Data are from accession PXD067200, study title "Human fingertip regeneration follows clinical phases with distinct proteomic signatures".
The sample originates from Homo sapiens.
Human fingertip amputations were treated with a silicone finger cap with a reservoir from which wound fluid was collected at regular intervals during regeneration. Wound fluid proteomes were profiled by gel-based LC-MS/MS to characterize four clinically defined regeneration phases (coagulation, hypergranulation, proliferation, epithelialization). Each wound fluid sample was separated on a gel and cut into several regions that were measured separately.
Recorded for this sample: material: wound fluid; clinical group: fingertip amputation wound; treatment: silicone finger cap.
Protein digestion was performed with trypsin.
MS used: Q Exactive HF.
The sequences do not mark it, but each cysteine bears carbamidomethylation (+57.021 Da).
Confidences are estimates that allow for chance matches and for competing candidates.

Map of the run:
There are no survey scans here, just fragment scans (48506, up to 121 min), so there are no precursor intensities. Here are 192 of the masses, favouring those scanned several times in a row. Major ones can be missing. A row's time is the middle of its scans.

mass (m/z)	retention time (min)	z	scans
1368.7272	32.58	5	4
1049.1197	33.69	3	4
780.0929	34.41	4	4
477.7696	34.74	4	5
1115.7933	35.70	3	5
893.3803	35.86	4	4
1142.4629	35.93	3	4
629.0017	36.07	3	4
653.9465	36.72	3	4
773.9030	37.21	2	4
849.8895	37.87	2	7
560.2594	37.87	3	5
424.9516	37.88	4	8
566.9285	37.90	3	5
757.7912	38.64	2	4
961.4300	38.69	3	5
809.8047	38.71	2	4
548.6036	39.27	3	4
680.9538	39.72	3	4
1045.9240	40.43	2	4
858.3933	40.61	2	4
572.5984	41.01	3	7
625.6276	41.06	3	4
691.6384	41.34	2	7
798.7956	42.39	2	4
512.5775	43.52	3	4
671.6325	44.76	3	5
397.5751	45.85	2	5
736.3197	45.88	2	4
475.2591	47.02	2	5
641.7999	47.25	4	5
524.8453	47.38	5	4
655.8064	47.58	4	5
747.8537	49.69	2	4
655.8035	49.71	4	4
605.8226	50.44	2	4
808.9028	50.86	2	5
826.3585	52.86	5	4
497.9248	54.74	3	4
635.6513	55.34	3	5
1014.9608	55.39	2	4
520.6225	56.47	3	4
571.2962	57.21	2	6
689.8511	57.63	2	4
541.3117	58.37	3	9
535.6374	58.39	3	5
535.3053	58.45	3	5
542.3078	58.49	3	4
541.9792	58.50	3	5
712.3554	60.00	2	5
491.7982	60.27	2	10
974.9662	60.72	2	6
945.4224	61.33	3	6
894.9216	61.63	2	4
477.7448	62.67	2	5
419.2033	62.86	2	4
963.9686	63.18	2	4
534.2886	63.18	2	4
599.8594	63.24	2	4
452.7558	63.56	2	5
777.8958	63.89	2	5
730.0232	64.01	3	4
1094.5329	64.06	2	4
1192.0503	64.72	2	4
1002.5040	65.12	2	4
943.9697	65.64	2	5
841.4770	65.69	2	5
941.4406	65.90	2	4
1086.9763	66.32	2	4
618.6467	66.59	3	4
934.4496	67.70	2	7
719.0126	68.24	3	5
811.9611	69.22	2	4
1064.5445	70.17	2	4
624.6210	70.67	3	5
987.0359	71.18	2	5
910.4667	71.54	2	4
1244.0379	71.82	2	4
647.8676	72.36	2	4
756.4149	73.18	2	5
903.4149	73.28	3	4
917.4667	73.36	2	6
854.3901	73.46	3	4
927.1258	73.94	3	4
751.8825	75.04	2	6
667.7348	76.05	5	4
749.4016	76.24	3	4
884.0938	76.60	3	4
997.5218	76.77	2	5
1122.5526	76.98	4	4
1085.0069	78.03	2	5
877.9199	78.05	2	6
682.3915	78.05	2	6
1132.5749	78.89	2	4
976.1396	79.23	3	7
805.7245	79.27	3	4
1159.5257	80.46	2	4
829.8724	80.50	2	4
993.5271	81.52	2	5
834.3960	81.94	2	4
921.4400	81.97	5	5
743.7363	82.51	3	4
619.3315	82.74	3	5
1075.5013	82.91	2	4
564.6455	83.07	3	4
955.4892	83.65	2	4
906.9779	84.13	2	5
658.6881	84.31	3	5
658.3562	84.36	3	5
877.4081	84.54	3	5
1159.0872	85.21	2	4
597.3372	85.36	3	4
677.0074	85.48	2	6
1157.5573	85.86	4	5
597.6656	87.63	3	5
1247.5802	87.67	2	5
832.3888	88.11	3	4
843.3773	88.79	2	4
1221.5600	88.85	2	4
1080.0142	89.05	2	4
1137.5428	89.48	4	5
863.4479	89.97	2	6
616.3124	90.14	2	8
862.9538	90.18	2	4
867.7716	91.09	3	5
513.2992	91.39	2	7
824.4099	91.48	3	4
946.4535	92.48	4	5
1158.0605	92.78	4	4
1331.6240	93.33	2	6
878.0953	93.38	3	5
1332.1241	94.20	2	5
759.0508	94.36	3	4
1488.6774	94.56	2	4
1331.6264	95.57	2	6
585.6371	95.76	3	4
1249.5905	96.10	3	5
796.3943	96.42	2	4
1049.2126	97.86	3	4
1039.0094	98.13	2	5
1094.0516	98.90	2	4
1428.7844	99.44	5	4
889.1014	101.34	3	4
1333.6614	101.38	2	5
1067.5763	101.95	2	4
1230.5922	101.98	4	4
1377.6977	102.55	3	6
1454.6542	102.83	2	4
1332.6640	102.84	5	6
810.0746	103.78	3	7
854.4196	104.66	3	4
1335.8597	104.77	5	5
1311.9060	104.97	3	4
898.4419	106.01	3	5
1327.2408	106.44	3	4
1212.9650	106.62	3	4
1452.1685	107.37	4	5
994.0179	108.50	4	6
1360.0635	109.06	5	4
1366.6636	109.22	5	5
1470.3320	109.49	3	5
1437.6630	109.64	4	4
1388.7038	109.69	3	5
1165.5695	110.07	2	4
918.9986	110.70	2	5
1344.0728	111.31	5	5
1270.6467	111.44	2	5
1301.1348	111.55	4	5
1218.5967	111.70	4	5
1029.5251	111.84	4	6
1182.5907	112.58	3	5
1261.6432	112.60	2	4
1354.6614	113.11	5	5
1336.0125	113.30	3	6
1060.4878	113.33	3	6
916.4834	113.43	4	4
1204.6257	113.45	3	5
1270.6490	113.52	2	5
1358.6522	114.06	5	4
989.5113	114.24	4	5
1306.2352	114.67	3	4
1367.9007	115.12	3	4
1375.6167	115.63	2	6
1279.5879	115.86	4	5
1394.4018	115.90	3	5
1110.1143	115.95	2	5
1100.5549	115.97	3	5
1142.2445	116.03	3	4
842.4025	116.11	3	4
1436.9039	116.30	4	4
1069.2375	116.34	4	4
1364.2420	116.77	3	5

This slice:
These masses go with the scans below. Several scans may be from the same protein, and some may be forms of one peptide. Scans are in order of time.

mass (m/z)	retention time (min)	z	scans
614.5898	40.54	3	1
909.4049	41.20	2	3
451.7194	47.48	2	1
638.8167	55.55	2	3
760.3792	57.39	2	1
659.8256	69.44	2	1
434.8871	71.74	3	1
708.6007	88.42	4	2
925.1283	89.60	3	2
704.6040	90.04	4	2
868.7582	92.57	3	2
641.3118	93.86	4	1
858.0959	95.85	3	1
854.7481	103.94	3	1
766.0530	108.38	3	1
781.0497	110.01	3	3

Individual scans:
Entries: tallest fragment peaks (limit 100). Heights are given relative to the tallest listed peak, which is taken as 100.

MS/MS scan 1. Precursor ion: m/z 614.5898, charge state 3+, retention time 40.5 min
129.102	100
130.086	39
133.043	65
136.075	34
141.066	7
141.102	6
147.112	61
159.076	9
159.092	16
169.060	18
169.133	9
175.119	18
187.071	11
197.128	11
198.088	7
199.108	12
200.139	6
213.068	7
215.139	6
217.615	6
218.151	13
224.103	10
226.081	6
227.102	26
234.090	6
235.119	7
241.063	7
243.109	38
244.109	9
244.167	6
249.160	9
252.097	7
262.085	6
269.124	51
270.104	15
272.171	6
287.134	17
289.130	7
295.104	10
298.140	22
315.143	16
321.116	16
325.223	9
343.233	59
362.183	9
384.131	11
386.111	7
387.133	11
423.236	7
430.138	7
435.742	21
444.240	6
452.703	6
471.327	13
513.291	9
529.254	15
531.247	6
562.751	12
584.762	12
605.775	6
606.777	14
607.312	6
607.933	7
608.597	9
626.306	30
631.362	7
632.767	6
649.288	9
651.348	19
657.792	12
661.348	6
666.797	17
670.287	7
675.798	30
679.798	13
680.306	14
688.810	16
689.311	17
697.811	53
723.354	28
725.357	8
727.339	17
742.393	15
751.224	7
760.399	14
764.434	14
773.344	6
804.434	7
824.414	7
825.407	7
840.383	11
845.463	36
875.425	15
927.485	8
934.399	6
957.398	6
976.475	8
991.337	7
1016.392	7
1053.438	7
Peak assignments: 147.11 = y1, 343.23 = y3, 471.33 = y4, 631.36 = y5, 760.40 = y6, 875.43 = y7, 976.48 = y8, 649.29 = y11²⁺, 697.81 = y12²⁺, 187.07 = b2, 129.10 = y1-H2O, 130.09 = y1-NH3, 325.22 = y3-H2O, 742.39 = y6-H2O, 688.81 = y12-H2O²⁺, 169.06 = b2-H2O, 430.14 = b4-H2O, 751.22 = b7-H2O, 159.08 = a2, 133.04 = imm. C(cam), 689.31 = y12-H2O²⁺ iso1
Putative peptide: EGTCPEAPTDECKPVK + an aluminium ion in place of three protons (+23.958 Da) (site open)
Confidence: 0.90
Source protein: Serotransferrin (TF, P02787)

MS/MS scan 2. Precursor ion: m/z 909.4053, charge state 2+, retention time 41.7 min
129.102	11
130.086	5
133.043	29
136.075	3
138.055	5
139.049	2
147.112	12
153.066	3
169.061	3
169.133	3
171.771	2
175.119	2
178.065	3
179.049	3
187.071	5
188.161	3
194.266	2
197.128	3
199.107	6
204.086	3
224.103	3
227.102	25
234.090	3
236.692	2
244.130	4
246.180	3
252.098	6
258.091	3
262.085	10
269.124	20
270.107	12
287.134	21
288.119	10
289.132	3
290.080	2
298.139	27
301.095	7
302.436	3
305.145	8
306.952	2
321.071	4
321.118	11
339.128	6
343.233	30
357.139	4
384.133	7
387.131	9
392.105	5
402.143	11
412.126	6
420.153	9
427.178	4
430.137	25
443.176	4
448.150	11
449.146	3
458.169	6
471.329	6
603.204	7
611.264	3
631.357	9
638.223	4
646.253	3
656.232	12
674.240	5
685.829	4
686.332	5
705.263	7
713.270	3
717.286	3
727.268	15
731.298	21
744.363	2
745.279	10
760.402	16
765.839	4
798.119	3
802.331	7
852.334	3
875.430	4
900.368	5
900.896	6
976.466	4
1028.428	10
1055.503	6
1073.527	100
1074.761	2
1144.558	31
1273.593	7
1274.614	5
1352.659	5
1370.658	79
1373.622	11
Compared with scan 1, this peptide measures about 23.95 Da lighter. The peaks in common include scan 1's b2, y1, y3, y4, y5, y6, y7 and y8. Shifted by that mass, divided by the ion's charge: that scan's y12²⁺ to 685.83.
Peak assignments: 147.11 = y1, 246.18 = y2, 343.23 = y3, 471.33 = y4, 631.36 = y5, 760.40 = y6, 875.43 = y7, 976.47 = y8, 1073.53 = y9, 1144.56 = y10, 1273.59 = y11, 1370.66 = y12, 685.83 = y12²⁺, 765.84 = y13²⁺, 187.07 = b2, 288.12 = b3, 448.15 = b4, 674.24 = b6, 745.28 = b7, 129.10 = y1-H2O, 130.09 = y1-NH3, 1055.50 = y9-H2O, 1352.66 = y12-H2O, 169.06 = b2-H2O, 270.11 = b3-H2O, 430.14 = b4-H2O, 656.23 = b6-H2O, 727.27 = b7-H2O, 420.15 = a4, 646.25 = a6, 717.29 = a7, 900.90 = p-NH3²⁺, 169.13 = int. PV-CO, 197.13 = int. PV, 199.11 = int. PT, 227.10 = int. PE, 234.09 = int. TC-CO, 258.09 = int. CP, 262.09 = int. TC, 289.13 = int. CK, 290.08 = int. EC, 298.14 = int. PEA, 387.13 = int. CPE, 443.18 = int. PTDE, 458.17 = int. CPEA, 603.20 = int. PTDEC, 611.26 = int. PEAPTD, 731.30 = int. PTDECK, 133.04 = imm. C(cam), 686.33 = y12²⁺ iso1
Putative peptide: EGTCPEAPTDECKPVK
Confidence: 0.99
Source protein: Serotransferrin (TF, P02787)

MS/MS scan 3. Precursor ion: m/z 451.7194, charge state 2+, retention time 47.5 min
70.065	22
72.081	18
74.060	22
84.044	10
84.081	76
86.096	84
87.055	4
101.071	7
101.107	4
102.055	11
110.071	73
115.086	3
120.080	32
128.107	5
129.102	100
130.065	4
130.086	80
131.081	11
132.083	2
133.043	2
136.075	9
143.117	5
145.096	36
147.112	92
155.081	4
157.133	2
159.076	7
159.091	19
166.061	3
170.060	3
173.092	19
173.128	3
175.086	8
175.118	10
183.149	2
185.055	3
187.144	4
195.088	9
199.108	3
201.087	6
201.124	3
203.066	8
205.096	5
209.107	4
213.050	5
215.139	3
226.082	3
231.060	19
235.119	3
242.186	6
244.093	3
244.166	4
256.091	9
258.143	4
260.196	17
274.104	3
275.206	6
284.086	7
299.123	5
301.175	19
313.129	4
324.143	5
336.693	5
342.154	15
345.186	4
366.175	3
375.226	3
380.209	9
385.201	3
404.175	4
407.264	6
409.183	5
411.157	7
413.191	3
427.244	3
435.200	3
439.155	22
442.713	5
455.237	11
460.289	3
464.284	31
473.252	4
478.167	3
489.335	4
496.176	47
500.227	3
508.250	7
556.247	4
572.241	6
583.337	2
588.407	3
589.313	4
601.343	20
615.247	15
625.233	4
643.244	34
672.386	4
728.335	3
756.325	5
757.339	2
Peak assignments: 147.11 = y1, 260.20 = y2, 407.26 = y3, 464.28 = y4, 601.34 = y5, 301.18 = y5²⁺, 672.39 = y6, 336.69 = y6²⁺, 380.21 = y7²⁺, 231.06 = b2, 439.16 = b4, 496.18 = b5, 643.24 = b6, 756.33 = b7, 129.10 = y1-H2O, 130.09 = y1-NH3, 242.19 = y2-H2O, 213.05 = b2-H2O, 284.09 = b3-H2O, 478.17 = b5-H2O, 625.23 = b6-H2O, 203.07 = a2, 274.10 = a3, 411.16 = a4, 615.25 = a6, 728.34 = a7, 442.71 = p-H2O²⁺, 131.08 = int. SA-CO, 159.08 = int. SA, 195.09 = int. HG, 205.10 = int. GF, 342.15 = int. HGF, 413.19 = int. AHGF, 455.24 = int. HGFL, 84.08 = imm. K-NH3, 86.10 = imm. L/I, 101.11 = imm. K, 110.07 = imm. H, 120.08 = imm. F, 132.08 = int. SA-CO iso1
Putative peptide: [+27.9949]-DSAHGFLK
Confidence: 0.85
Source protein: Serotransferrin (TF, P02787)

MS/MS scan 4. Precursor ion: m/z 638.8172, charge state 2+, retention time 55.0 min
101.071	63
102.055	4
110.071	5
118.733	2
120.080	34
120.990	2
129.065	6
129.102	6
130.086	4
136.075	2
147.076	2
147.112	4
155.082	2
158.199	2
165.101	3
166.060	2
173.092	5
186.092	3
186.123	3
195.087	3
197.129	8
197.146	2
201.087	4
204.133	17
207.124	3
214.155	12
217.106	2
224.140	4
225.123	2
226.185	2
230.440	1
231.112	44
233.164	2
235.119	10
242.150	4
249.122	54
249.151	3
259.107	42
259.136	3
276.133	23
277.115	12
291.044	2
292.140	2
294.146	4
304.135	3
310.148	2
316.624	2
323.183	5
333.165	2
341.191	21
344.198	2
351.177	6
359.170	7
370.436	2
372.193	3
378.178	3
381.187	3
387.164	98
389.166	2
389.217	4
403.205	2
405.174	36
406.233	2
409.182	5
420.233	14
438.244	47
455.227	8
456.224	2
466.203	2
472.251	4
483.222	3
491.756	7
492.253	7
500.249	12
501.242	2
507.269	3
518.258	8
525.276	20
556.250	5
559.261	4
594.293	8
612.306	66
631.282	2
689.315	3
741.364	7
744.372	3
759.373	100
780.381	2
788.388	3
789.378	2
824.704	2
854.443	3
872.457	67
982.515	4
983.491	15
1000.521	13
Peak assignments: 147.11 = y1, 204.13 = y2, 341.19 = y3, 438.24 = y4, 525.28 = y5, 612.31 = y6, 759.37 = y7, 872.46 = y8, 1000.52 = y9, 277.12 = b2, 405.17 = b3, 518.26 = b4, 129.10 = y1-H2O, 130.09 = y1-NH3, 186.12 = y2-H2O, 323.18 = y3-H2O, 420.23 = y4-H2O, 507.27 = y5-H2O, 594.29 = y6-H2O, 741.36 = y7-H2O, 854.44 = y8-H2O, 983.49 = y9-NH3, 491.76 = y9-H2O²⁺, 492.25 = y9-NH3²⁺, 259.11 = b2-H2O, 387.16 = b3-H2O, 500.25 = b4-H2O, 102.06 = a1, 249.12 = a2, 195.09 = int. HG, 207.12 = int. PH-CO, 214.16 = int. QL-CO, 235.12 = int. PH, 242.15 = int. QL, 276.13 = int. FQ, 292.14 = int. PHG, 389.22 = int. FQL, 409.18 = int. SSPH, 101.07 = imm. Q, 110.07 = imm. H, 120.08 = imm. F
Putative peptide: EFQLFSSPHGK
Confidence: 0.99
Source protein: Serotransferrin (TF, P02787)

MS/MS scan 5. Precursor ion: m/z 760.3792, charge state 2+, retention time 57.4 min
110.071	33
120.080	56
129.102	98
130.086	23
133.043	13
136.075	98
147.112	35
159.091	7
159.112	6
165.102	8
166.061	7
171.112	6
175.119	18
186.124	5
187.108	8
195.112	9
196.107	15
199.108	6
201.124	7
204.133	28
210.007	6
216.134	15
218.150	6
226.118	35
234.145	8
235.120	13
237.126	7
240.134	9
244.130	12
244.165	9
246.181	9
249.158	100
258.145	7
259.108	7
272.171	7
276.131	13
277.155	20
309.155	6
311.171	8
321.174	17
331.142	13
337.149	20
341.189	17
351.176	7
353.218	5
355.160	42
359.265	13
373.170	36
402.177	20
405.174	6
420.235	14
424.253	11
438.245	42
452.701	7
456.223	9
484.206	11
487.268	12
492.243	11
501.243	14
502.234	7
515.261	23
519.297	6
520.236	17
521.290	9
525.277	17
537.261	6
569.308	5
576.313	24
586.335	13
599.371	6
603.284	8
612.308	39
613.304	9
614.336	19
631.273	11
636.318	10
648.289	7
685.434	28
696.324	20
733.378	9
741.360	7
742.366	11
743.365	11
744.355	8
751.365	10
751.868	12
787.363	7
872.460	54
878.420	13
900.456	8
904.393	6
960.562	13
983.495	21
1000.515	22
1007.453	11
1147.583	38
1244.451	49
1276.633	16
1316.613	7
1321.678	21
Compared with scan 4, the neutral mass is about 243.12 Da heavier. Shared peaks include that scan's y1, y2, y3, y4, y5, y6, y8 and y9. Moved by the same mass: that scan's b2 to 520.24 (b4 here), b3 to 648.29 (b5 here).
Peak assignments: 147.11 = y1, 204.13 = y2, 341.19 = y3, 438.25 = y4, 525.28 = y5, 612.31 = y6, 872.46 = y8, 1000.52 = y9, 1147.58 = y10, 1276.63 = y11, 244.13 = b2, 373.17 = b3, 520.24 = b4, 648.29 = b5, 1316.61 = b11, 129.10 = y1-H2O, 130.09 = y1-NH3, 186.12 = y2-H2O, 187.11 = y2-NH3, 420.24 = y4-H2O, 741.36 = y7-H2O, 983.50 = y9-NH3, 492.24 = y9-NH3²⁺, 226.12 = b2-H2O, 355.16 = b3-H2O, 502.23 = b4-H2O, 631.27 = b5-NH3, 743.37 = b6-H2O, 744.36 = b6-NH3, 216.13 = a2, 751.37 = p-H2O²⁺, 751.87 = p-NH3²⁺, 235.12 = int. PH, 240.13 = int. KE-H2O, 258.15 = int. KE, 276.13 = int. FQ, 405.17 = int. EFQ, 110.07 = imm. H, 120.08 = imm. F
Putative peptide: [+27.9949]-SKEFQLFSSPHGK
Confidence: 0.80
Close rivals: SK[+27.9949]EFQLFSSPHGK - 0.05
Source protein: Serotransferrin (TF, P02787)

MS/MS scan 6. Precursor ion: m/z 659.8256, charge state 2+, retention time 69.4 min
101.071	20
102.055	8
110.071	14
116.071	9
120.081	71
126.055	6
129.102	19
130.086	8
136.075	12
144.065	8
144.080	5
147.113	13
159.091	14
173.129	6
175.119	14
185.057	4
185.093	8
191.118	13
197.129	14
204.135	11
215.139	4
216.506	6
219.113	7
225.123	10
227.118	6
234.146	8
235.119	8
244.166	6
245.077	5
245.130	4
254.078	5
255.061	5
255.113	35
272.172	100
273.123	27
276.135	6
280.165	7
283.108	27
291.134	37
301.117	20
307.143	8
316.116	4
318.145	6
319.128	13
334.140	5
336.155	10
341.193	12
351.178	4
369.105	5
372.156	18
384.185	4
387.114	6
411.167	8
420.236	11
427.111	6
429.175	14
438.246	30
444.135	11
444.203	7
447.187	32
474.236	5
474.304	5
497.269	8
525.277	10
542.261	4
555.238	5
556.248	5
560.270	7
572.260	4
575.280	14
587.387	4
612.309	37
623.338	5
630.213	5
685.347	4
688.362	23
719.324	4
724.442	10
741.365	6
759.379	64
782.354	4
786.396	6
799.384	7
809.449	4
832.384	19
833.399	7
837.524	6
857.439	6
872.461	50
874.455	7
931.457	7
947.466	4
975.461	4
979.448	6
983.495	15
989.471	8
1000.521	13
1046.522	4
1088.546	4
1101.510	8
Compared with scan 4, this peptide measures about 42.02 Da heavier. The peaks in common include scan 4's y2, y3, y4, y5, y6, y7, y8 and y9. Moved by the same mass: scan 4's b2 to 319.13, b3 to 447.19, b4 to 560.27.
Peak assignments: 147.11 = y1, 204.14 = y2, 341.19 = y3, 438.25 = y4, 525.28 = y5, 612.31 = y6, 759.38 = y7, 872.46 = y8, 1000.52 = y9, 319.13 = b2, 447.19 = b3, 560.27 = b4, 129.10 = y1-H2O, 130.09 = y1-NH3, 420.24 = y4-H2O, 741.37 = y7-H2O, 983.50 = y9-NH3, 301.12 = b2-H2O, 429.18 = b3-H2O, 542.26 = b4-H2O, 144.07 = a1, 291.13 = a2, 101.07 = imm. Q, 102.06 = imm. E, 110.07 = imm. H, 120.08 = imm. F
Putative peptide: [+42.0106]-EFQLFSSPHGK
Confidence: 0.70
Source protein: Serotransferrin (TF, P02787), if the peptide is right

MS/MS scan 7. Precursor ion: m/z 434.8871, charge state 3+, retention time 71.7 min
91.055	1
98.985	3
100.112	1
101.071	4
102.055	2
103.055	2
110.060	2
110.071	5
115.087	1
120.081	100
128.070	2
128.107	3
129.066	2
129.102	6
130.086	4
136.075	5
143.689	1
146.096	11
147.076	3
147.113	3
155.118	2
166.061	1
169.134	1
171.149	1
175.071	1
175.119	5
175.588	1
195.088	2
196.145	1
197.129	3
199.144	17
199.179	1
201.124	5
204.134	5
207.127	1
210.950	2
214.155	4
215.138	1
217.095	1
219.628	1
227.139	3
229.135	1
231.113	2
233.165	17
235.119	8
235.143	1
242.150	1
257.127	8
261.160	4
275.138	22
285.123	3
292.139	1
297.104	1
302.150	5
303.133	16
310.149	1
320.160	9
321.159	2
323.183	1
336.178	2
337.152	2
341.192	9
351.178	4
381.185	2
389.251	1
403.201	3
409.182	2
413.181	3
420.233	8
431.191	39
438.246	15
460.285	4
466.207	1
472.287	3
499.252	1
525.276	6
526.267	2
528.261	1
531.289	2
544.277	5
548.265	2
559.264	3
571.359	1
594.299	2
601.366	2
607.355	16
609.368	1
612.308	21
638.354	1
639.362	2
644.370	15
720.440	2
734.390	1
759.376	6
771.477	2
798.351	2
Compared with scan 4, the neutral mass is about 26.02 Da heavier. Shared peaks include scan 4's y1, y2, y3, y4, y5, y6 and y7. Shifted by that mass: that scan's b2 to 303.13, b3 to 431.19, b4 to 544.28.
Peak assignments: 147.11 = y1, 204.13 = y2, 341.19 = y3, 438.25 = y4, 219.63 = y4²⁺, 525.28 = y5, 612.31 = y6, 759.38 = y7, 303.13 = b2, 431.19 = b3, 544.28 = b4, 129.10 = y1-H2O, 130.09 = y1-NH3, 323.18 = y3-H2O, 420.23 = y4-H2O, 594.30 = y6-H2O, 285.12 = b2-H2O, 413.18 = b3-H2O, 526.27 = b4-H2O, 128.07 = a1, 275.14 = a2, 147.08 = int. SS-CO, 175.07 = int. SS, 195.09 = int. HG, 214.16 = int. QL-CO, 233.17 = int. LF-CO, 235.12 = int. PH, 242.15 = int. QL, 261.16 = int. LF, 292.14 = int. PHG, 409.18 = int. SSPH, 101.07 = imm. Q, 102.06 = imm. E, 110.07 = imm. H, 120.08 = imm. F
Putative peptide: [+26.0157]-EFQLFSSPHGK
Confidence: 0.85
Source protein: Serotransferrin (TF, P02787)

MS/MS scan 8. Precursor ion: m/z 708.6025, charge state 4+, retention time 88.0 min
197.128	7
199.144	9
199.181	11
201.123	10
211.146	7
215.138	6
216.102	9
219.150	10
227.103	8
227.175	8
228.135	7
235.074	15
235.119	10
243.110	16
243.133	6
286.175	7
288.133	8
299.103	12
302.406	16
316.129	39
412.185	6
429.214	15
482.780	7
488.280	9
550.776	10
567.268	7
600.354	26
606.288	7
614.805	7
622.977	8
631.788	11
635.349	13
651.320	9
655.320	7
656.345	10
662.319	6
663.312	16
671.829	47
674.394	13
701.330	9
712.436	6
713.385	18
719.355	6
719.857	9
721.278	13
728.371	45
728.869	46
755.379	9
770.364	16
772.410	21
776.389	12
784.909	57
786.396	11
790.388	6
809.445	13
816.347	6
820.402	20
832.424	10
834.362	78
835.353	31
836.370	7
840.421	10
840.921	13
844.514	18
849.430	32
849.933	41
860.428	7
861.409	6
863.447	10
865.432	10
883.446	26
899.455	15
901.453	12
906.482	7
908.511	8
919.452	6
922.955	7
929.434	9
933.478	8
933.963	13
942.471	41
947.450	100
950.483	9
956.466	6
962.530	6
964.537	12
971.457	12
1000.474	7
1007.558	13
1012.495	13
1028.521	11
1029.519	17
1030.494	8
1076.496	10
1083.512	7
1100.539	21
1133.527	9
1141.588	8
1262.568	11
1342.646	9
Peak assignments: 1030.49 = y8, 728.87 = y12²⁺, 849.93 = y14²⁺, 235.07 = b2, 721.28 = b7, 834.36 = b8, 947.45 = b9, 1133.53 = b10, 567.27 = b10²⁺, 1262.57 = b11, 631.79 = b11²⁺, 901.45 = b16²⁺, 755.38 = y6-H2O, 1012.50 = y8-H2O, 1083.51 = y9-H2O, 606.29 = y10-H2O²⁺, 663.31 = y11-H2O²⁺, 719.86 = y12-H2O²⁺, 776.39 = y13-H2O²⁺, 840.92 = y14-H2O²⁺, 933.96 = y15-H2O²⁺, 770.36 = b8-CH4SO, 816.35 = b8-H2O, 883.45 = b9-CH4SO, 929.43 = b9-H2O, 956.47 = b17-H2O²⁺, 919.45 = a9, 429.21 = int. IWE
Putative peptide: SM[+15.9949]GGKEDLIWELLNQAQEHFGK[+42.0106]DK
Confidence: 0.30
Close rivals: SM[+15.9949]GGKEDLIWELLNQAQEHFGKDK[+42.0106] - 0.05
Source protein: Serotransferrin (TF, P02787), if the peptide is right

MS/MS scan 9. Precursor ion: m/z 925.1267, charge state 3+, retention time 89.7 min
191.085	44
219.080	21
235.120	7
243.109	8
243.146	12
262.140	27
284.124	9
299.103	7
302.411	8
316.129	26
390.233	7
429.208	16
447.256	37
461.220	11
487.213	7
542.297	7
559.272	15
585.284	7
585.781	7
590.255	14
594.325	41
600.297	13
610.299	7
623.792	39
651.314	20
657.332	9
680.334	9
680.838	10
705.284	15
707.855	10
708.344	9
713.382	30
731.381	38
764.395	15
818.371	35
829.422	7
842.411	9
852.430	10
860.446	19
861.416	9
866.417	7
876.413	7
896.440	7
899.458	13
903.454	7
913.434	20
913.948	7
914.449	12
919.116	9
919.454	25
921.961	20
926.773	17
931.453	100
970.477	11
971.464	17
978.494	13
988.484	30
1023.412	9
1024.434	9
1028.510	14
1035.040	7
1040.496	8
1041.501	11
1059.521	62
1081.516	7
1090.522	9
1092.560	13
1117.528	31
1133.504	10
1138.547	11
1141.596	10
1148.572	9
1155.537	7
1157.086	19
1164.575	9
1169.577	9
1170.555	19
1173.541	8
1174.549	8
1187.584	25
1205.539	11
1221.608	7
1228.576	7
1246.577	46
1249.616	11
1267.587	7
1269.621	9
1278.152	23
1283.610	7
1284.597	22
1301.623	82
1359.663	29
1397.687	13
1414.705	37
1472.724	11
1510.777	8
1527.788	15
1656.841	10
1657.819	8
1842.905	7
Peak assignments: 262.14 = y2, 390.23 = y3, 447.26 = y4, 594.33 = y5, 731.38 = y6, 988.48 = y8, 1059.52 = y9, 1187.58 = y10, 1301.62 = y11, 651.31 = y11²⁺, 1414.71 = y12, 707.86 = y12²⁺, 1527.79 = y13, 764.40 = y13²⁺, 1656.84 = y14, 1842.91 = y15, 921.96 = y15²⁺, 978.49 = y16²⁺, 1035.04 = y17²⁺, 1092.56 = y18²⁺, 1157.09 = y19²⁺, 1278.15 = y22²⁺, 852.43 = y22³⁺, 219.08 = b2, 461.22 = b5, 590.26 = b6, 705.28 = b7, 818.37 = b8, 931.45 = b9, 1117.53 = b10, 559.27 = b10²⁺, 1246.58 = b11, 623.79 = b11²⁺, 1359.66 = b12, 680.33 = b12²⁺, 1472.72 = b13, 1090.52 = b19²⁺, 713.38 = y6-H2O, 842.41 = y7-H2O, 970.48 = y8-H2O, 971.46 = y8-NH3, 1041.50 = y9-H2O, 1169.58 = y10-H2O, 1170.56 = y10-NH3, 585.28 = y10-H2O²⁺, 585.78 = y10-NH3²⁺, 1283.61 = y11-H2O, 1284.60 = y11-NH3, 1397.69 = y12-NH3, 1510.78 = y13-NH3, 1148.57 = y19-NH3²⁺, 1269.62 = y22-NH3²⁺, 913.43 = b9-H2O, 1228.58 = b11-H2O, 1081.52 = b19-H2O²⁺, 1155.54 = b20-NH3²⁺, 191.09 = a2, 903.45 = a9, 919.12 = p-H2O³⁺, 919.45 = p-NH3³⁺, 243.11 = int. NQ, 243.15 = int. GGK, 316.13 = int. WE, 542.30 = int. LIWE, 680.84 = b12²⁺ iso1
Putative peptide: SMGGKEDLIWELLNQAQEHFGKDK
Confidence: 0.99
Source protein: Serotransferrin (TF, P02787)

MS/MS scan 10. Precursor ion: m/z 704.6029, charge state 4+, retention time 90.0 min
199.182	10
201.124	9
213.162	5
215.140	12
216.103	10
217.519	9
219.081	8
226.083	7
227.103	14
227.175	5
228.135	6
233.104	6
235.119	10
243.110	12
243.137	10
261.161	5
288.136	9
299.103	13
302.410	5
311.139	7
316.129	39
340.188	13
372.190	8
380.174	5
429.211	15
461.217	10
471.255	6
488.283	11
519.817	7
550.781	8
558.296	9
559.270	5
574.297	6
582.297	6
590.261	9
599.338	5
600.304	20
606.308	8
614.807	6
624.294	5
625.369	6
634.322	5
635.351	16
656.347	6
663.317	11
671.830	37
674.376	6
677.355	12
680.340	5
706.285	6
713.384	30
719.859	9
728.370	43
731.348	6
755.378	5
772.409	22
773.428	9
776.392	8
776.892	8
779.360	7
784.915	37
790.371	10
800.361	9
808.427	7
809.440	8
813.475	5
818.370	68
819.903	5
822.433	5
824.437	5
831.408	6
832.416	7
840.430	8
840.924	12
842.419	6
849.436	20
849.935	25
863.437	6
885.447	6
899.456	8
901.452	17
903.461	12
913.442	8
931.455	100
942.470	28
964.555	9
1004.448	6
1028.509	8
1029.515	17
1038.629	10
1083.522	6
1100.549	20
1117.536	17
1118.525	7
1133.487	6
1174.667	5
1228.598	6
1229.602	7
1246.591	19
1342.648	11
Peak assignments: 1229.60 = y10, 849.94 = y14²⁺, 219.08 = b2, 461.22 = b5, 590.26 = b6, 818.37 = b8, 931.46 = b9, 1117.54 = b10, 559.27 = b10²⁺, 1246.59 = b11, 680.34 = b12²⁺, 471.26 = y4-H2O, 755.38 = y6-H2O, 1083.52 = y9-H2O, 663.32 = y11-H2O²⁺, 719.86 = y12-H2O²⁺, 776.39 = y13-H2O²⁺, 776.89 = y13-NH3²⁺, 840.92 = y14-H2O²⁺, 800.36 = b8-H2O, 913.44 = b9-H2O, 1342.65 = b12-NH3, 671.83 = b12-NH3²⁺, 728.37 = b13-NH3²⁺, 903.46 = a9, 372.19 = int. GGKE, 429.21 = int. IWE
Putative peptide: SMGGKEDLIWELLNQAQEHFGK[+42.0106]DK
Confidence: 0.30
Source protein: Serotransferrin (TF, P02787), if the peptide is right

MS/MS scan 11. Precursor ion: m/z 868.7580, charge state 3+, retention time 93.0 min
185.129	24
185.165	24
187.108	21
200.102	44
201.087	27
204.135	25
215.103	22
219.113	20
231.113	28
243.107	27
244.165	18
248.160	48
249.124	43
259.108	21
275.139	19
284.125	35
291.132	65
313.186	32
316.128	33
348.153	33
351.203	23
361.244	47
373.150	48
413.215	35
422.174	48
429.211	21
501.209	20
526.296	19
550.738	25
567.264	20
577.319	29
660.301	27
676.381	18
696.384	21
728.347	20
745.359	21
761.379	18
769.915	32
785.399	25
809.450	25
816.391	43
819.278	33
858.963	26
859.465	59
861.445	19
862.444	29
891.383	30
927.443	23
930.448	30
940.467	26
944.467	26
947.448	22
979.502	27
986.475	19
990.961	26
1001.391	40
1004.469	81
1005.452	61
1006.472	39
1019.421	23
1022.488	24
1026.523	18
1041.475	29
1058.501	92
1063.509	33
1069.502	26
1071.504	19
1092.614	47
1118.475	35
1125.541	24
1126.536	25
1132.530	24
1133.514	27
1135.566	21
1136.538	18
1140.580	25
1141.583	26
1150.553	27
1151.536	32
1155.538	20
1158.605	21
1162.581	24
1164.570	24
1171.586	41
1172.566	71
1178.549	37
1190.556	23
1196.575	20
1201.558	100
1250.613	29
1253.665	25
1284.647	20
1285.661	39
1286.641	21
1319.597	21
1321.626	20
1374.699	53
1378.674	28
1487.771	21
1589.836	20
Peak assignments: none
Putative peptide: no confident match

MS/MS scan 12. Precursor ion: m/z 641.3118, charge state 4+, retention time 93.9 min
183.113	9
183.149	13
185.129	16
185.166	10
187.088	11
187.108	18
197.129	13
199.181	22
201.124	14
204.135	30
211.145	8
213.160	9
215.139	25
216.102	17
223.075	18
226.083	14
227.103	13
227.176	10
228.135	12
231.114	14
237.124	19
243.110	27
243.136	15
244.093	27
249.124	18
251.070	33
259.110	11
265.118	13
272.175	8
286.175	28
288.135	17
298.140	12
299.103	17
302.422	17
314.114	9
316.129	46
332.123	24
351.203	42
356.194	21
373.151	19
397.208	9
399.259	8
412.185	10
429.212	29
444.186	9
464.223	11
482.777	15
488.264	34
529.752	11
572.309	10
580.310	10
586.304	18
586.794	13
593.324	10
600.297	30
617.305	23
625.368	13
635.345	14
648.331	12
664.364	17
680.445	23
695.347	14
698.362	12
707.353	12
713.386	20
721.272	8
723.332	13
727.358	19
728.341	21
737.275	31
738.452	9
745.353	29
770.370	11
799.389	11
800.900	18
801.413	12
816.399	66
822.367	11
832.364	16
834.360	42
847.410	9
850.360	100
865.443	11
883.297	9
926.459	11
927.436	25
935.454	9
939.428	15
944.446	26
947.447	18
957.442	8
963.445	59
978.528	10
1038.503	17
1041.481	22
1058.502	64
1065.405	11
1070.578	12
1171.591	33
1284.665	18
Peak assignments: 204.14 = y2, 351.20 = y3, 488.26 = y4, 617.31 = y5, 745.35 = y6, 249.12 = y6³⁺, 816.40 = y7, 944.45 = y8, 1058.50 = y9, 529.75 = y9²⁺, 1171.59 = y10, 586.30 = y10²⁺, 1284.67 = y11, 707.35 = y12²⁺, 251.07 = b2, 737.28 = b7, 850.36 = b8, 963.45 = b9, 187.11 = y2-NH3, 727.36 = y6-H2O, 728.34 = y6-NH3, 926.46 = y8-H2O, 927.44 = y8-NH3, 464.22 = y8-NH3²⁺, 1041.48 = y9-NH3, 698.36 = y12-H2O²⁺, 832.36 = b8-H2O, 800.90 = b14-H2O²⁺, 223.08 = a2, 822.37 = a8, 935.45 = a9, 199.18 = int. LI-CO, 215.14 = int. EL-CO, 227.18 = int. LI, 228.14 = int. LN, 243.11 = int. NQ, 243.14 = int. EL, 288.14 = int. WE-CO, 316.13 = int. WE, 356.19 = int. LNQ, 429.21 = int. IWE
Putative peptide: SM[+31.9898]GGKEDLIWELLNQAQEHFGK
Confidence: 0.85
Source protein: Serotransferrin (TF, P02787)

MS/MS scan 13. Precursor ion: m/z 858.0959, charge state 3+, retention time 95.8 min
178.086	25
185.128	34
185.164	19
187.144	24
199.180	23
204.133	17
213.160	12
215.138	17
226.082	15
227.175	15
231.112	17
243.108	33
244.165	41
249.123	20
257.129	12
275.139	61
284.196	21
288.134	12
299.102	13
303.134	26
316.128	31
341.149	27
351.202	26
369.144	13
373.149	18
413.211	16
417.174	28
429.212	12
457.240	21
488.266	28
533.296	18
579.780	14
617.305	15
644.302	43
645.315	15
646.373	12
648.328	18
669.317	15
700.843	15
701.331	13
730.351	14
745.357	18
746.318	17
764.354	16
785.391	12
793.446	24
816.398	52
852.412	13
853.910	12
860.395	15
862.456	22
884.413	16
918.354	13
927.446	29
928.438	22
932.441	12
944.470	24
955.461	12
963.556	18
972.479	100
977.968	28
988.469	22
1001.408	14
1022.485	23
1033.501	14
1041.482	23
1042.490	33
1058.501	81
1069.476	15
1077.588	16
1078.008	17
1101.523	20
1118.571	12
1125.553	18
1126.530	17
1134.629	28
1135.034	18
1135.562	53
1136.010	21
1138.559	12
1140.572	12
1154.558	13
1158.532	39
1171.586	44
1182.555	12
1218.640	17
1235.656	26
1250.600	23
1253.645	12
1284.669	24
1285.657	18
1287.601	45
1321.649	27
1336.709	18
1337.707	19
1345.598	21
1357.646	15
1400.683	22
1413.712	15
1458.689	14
Compared with scan 12, this peptide measures about 10.05 Da heavier. The peaks in common include scan 12's y3, y4, y5, y6, y7, y9, y10 and y11. Moved by the same mass: that scan's b8 to 860.40.
Peak assignments: 204.13 = y2, 351.20 = y3, 488.27 = y4, 617.31 = y5, 745.36 = y6, 816.40 = y7, 944.47 = y8, 1058.50 = y9, 1171.59 = y10, 1284.67 = y11, 1413.71 = y12, 860.40 = b8, 701.33 = b12²⁺, 927.45 = y8-NH3, 1041.48 = y9-NH3, 1154.56 = y10-NH3, 243.11 = b5-H2O²⁺, 955.46 = b9-H2O, 852.41 = p-NH3³⁺, 429.21 = int. IWE
Putative peptide: [+26.0157]-SM[+15.9949]GGKEDLIWELLNQAQEHFGK
Confidence: 0.70
Source protein: Serotransferrin (TF, P02787), if the peptide is right

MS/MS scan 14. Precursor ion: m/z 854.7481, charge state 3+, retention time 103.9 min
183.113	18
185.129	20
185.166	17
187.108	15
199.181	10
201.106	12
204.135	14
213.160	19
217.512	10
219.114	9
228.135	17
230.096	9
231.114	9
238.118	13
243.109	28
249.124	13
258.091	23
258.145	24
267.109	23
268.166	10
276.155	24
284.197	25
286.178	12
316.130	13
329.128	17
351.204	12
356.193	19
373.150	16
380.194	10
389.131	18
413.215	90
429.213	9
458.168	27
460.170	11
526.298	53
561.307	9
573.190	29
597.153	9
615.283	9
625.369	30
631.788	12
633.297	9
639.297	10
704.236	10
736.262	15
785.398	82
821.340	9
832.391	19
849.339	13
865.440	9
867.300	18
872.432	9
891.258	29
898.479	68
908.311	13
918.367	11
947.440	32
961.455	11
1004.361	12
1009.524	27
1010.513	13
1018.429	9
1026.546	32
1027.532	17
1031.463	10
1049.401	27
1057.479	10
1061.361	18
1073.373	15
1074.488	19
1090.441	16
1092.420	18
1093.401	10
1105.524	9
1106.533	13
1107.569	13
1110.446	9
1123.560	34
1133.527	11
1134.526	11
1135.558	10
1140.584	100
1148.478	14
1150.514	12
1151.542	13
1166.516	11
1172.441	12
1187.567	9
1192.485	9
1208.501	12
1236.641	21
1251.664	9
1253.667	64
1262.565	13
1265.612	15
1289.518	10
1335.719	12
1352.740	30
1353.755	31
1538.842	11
Peak assignments: 204.14 = y2, 351.20 = y3, 633.30 = y5, 832.39 = y7, 1074.49 = y9, 1187.57 = y10, 1107.57 = y18²⁺, 947.44 = b9, 1133.53 = b10, 1262.57 = b11, 631.79 = b11²⁺, 1106.53 = b19²⁺, 187.11 = y2-NH3, 615.28 = y5-H2O, 1057.48 = y9-NH3, 413.22 = b5-CH4SO, 1134.53 = b10 iso1
Putative peptide: SM[+15.9949]GGKEDLIWELLNQAQEH[+15.9949]FGK
Confidence: 0.40
Source protein: Serotransferrin (TF, P02787), if the peptide is right

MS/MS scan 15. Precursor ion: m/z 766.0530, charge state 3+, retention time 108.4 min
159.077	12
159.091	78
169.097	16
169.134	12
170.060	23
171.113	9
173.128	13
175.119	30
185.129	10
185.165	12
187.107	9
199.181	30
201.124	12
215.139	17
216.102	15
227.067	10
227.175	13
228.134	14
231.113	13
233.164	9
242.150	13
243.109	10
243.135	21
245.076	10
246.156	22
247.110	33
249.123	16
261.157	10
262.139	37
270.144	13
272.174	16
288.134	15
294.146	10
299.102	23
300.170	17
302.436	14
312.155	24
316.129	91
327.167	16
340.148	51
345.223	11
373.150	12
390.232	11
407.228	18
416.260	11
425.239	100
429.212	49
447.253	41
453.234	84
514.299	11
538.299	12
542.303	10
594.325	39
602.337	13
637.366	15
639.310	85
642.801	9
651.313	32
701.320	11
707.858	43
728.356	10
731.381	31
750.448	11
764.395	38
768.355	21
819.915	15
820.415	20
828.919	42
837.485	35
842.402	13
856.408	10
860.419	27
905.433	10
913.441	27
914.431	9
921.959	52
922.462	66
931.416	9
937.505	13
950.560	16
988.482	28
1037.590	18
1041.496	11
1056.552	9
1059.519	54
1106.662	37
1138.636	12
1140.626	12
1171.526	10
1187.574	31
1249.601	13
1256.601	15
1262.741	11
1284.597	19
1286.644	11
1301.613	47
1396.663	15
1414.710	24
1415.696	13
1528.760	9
Peak assignments: none
Putative peptide: no confident match

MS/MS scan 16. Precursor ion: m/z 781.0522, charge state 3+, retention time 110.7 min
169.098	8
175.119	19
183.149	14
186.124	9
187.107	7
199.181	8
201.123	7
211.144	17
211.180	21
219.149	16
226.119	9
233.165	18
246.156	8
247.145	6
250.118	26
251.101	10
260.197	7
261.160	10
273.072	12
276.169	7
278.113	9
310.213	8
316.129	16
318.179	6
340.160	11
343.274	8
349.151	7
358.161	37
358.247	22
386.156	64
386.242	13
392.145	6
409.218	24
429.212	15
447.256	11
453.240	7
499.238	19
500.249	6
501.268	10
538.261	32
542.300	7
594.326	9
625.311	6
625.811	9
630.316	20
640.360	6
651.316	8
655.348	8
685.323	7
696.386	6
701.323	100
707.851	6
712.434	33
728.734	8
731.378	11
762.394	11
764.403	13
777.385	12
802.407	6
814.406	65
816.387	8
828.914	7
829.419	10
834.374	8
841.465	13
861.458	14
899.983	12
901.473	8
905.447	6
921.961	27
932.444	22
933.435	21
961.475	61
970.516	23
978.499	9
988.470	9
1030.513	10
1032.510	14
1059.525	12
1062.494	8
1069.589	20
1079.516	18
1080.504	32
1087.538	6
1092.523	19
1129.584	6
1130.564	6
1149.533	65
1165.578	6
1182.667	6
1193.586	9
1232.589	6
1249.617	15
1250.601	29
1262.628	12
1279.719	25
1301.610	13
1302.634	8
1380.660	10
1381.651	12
Compared with scan 9, the neutral mass is about 432.22 Da lighter. Recurring here: scan 9's y8, y9, y11, y11²⁺, y12²⁺, y13²⁺, y15²⁺ and y16²⁺. Moved by the same mass: that scan's b8 to 386.16 (b3 here), b9 to 499.24 (b4 here).
Peak assignments: 447.26 = y4, 594.33 = y5, 731.38 = y6, 988.47 = y8, 1059.53 = y9, 1301.61 = y11, 651.32 = y11²⁺, 707.85 = y12²⁺, 764.40 = y13²⁺, 828.91 = y14²⁺, 921.96 = y15²⁺, 978.50 = y16²⁺, 273.07 = b2, 386.16 = b3, 499.24 = b4, 685.32 = b5, 187.11 = y3-NH3²⁺, 358.16 = a3, 829.42 = y14²⁺ iso1
Putative peptide: [+27.9949]-EDLIWELLNQAQEHFGKDK
Confidence: 0.90
Source protein: Serotransferrin (TF, P02787)

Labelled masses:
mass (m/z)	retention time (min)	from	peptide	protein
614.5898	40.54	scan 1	EGTCPEAPTDECKPVK with an aluminium ion in place of three protons (+23.958 Da); the site is not settled	TF
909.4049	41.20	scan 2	EGTCPEAPTDECKPVK	TF
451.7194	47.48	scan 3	[+27.9949]-DSAHGFLK	TF
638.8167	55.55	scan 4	EFQLFSSPHGK	TF
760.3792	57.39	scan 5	[+27.9949]-SKEFQLFSSPHGK (site uncertain)	TF
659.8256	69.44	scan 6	[+42.0106]-EFQLFSSPHGK (uncertain)	TF, if the peptide is right
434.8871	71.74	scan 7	[+26.0157]-EFQLFSSPHGK	TF
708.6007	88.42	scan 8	SM[+15.9949]GGKEDLIWELLNQAQEHFGK[+42.0106]DK (only a guess)	TF, if the peptide is right
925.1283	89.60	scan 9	SMGGKEDLIWELLNQAQEHFGKDK	TF
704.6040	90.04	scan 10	SMGGKEDLIWELLNQAQEHFGK[+42.0106]DK (only a guess)	TF, if the peptide is right
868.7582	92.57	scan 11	not assigned	-
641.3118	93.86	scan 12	SM[+31.9898]GGKEDLIWELLNQAQEHFGK	TF
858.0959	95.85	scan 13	[+26.0157]-SM[+15.9949]GGKEDLIWELLNQAQEHFGK (uncertain)	TF, if the peptide is right
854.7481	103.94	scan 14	SM[+15.9949]GGKEDLIWELLNQAQEH[+15.9949]FGK (only a guess)	TF, if the peptide is right
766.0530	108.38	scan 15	not assigned	-
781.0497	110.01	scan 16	[+27.9949]-EDLIWELLNQAQEHFGKDK	TF

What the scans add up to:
- Scans 1, 2, 3, 4, 5, 7, 9, 12 and 16: 7 peptides of Serotransferrin (TF, P02787). These scans cover residues 274-310, 316-323 and 347-362 of its 698 residues. Scans 6, 8, 10, 13 and 14 may belong here too.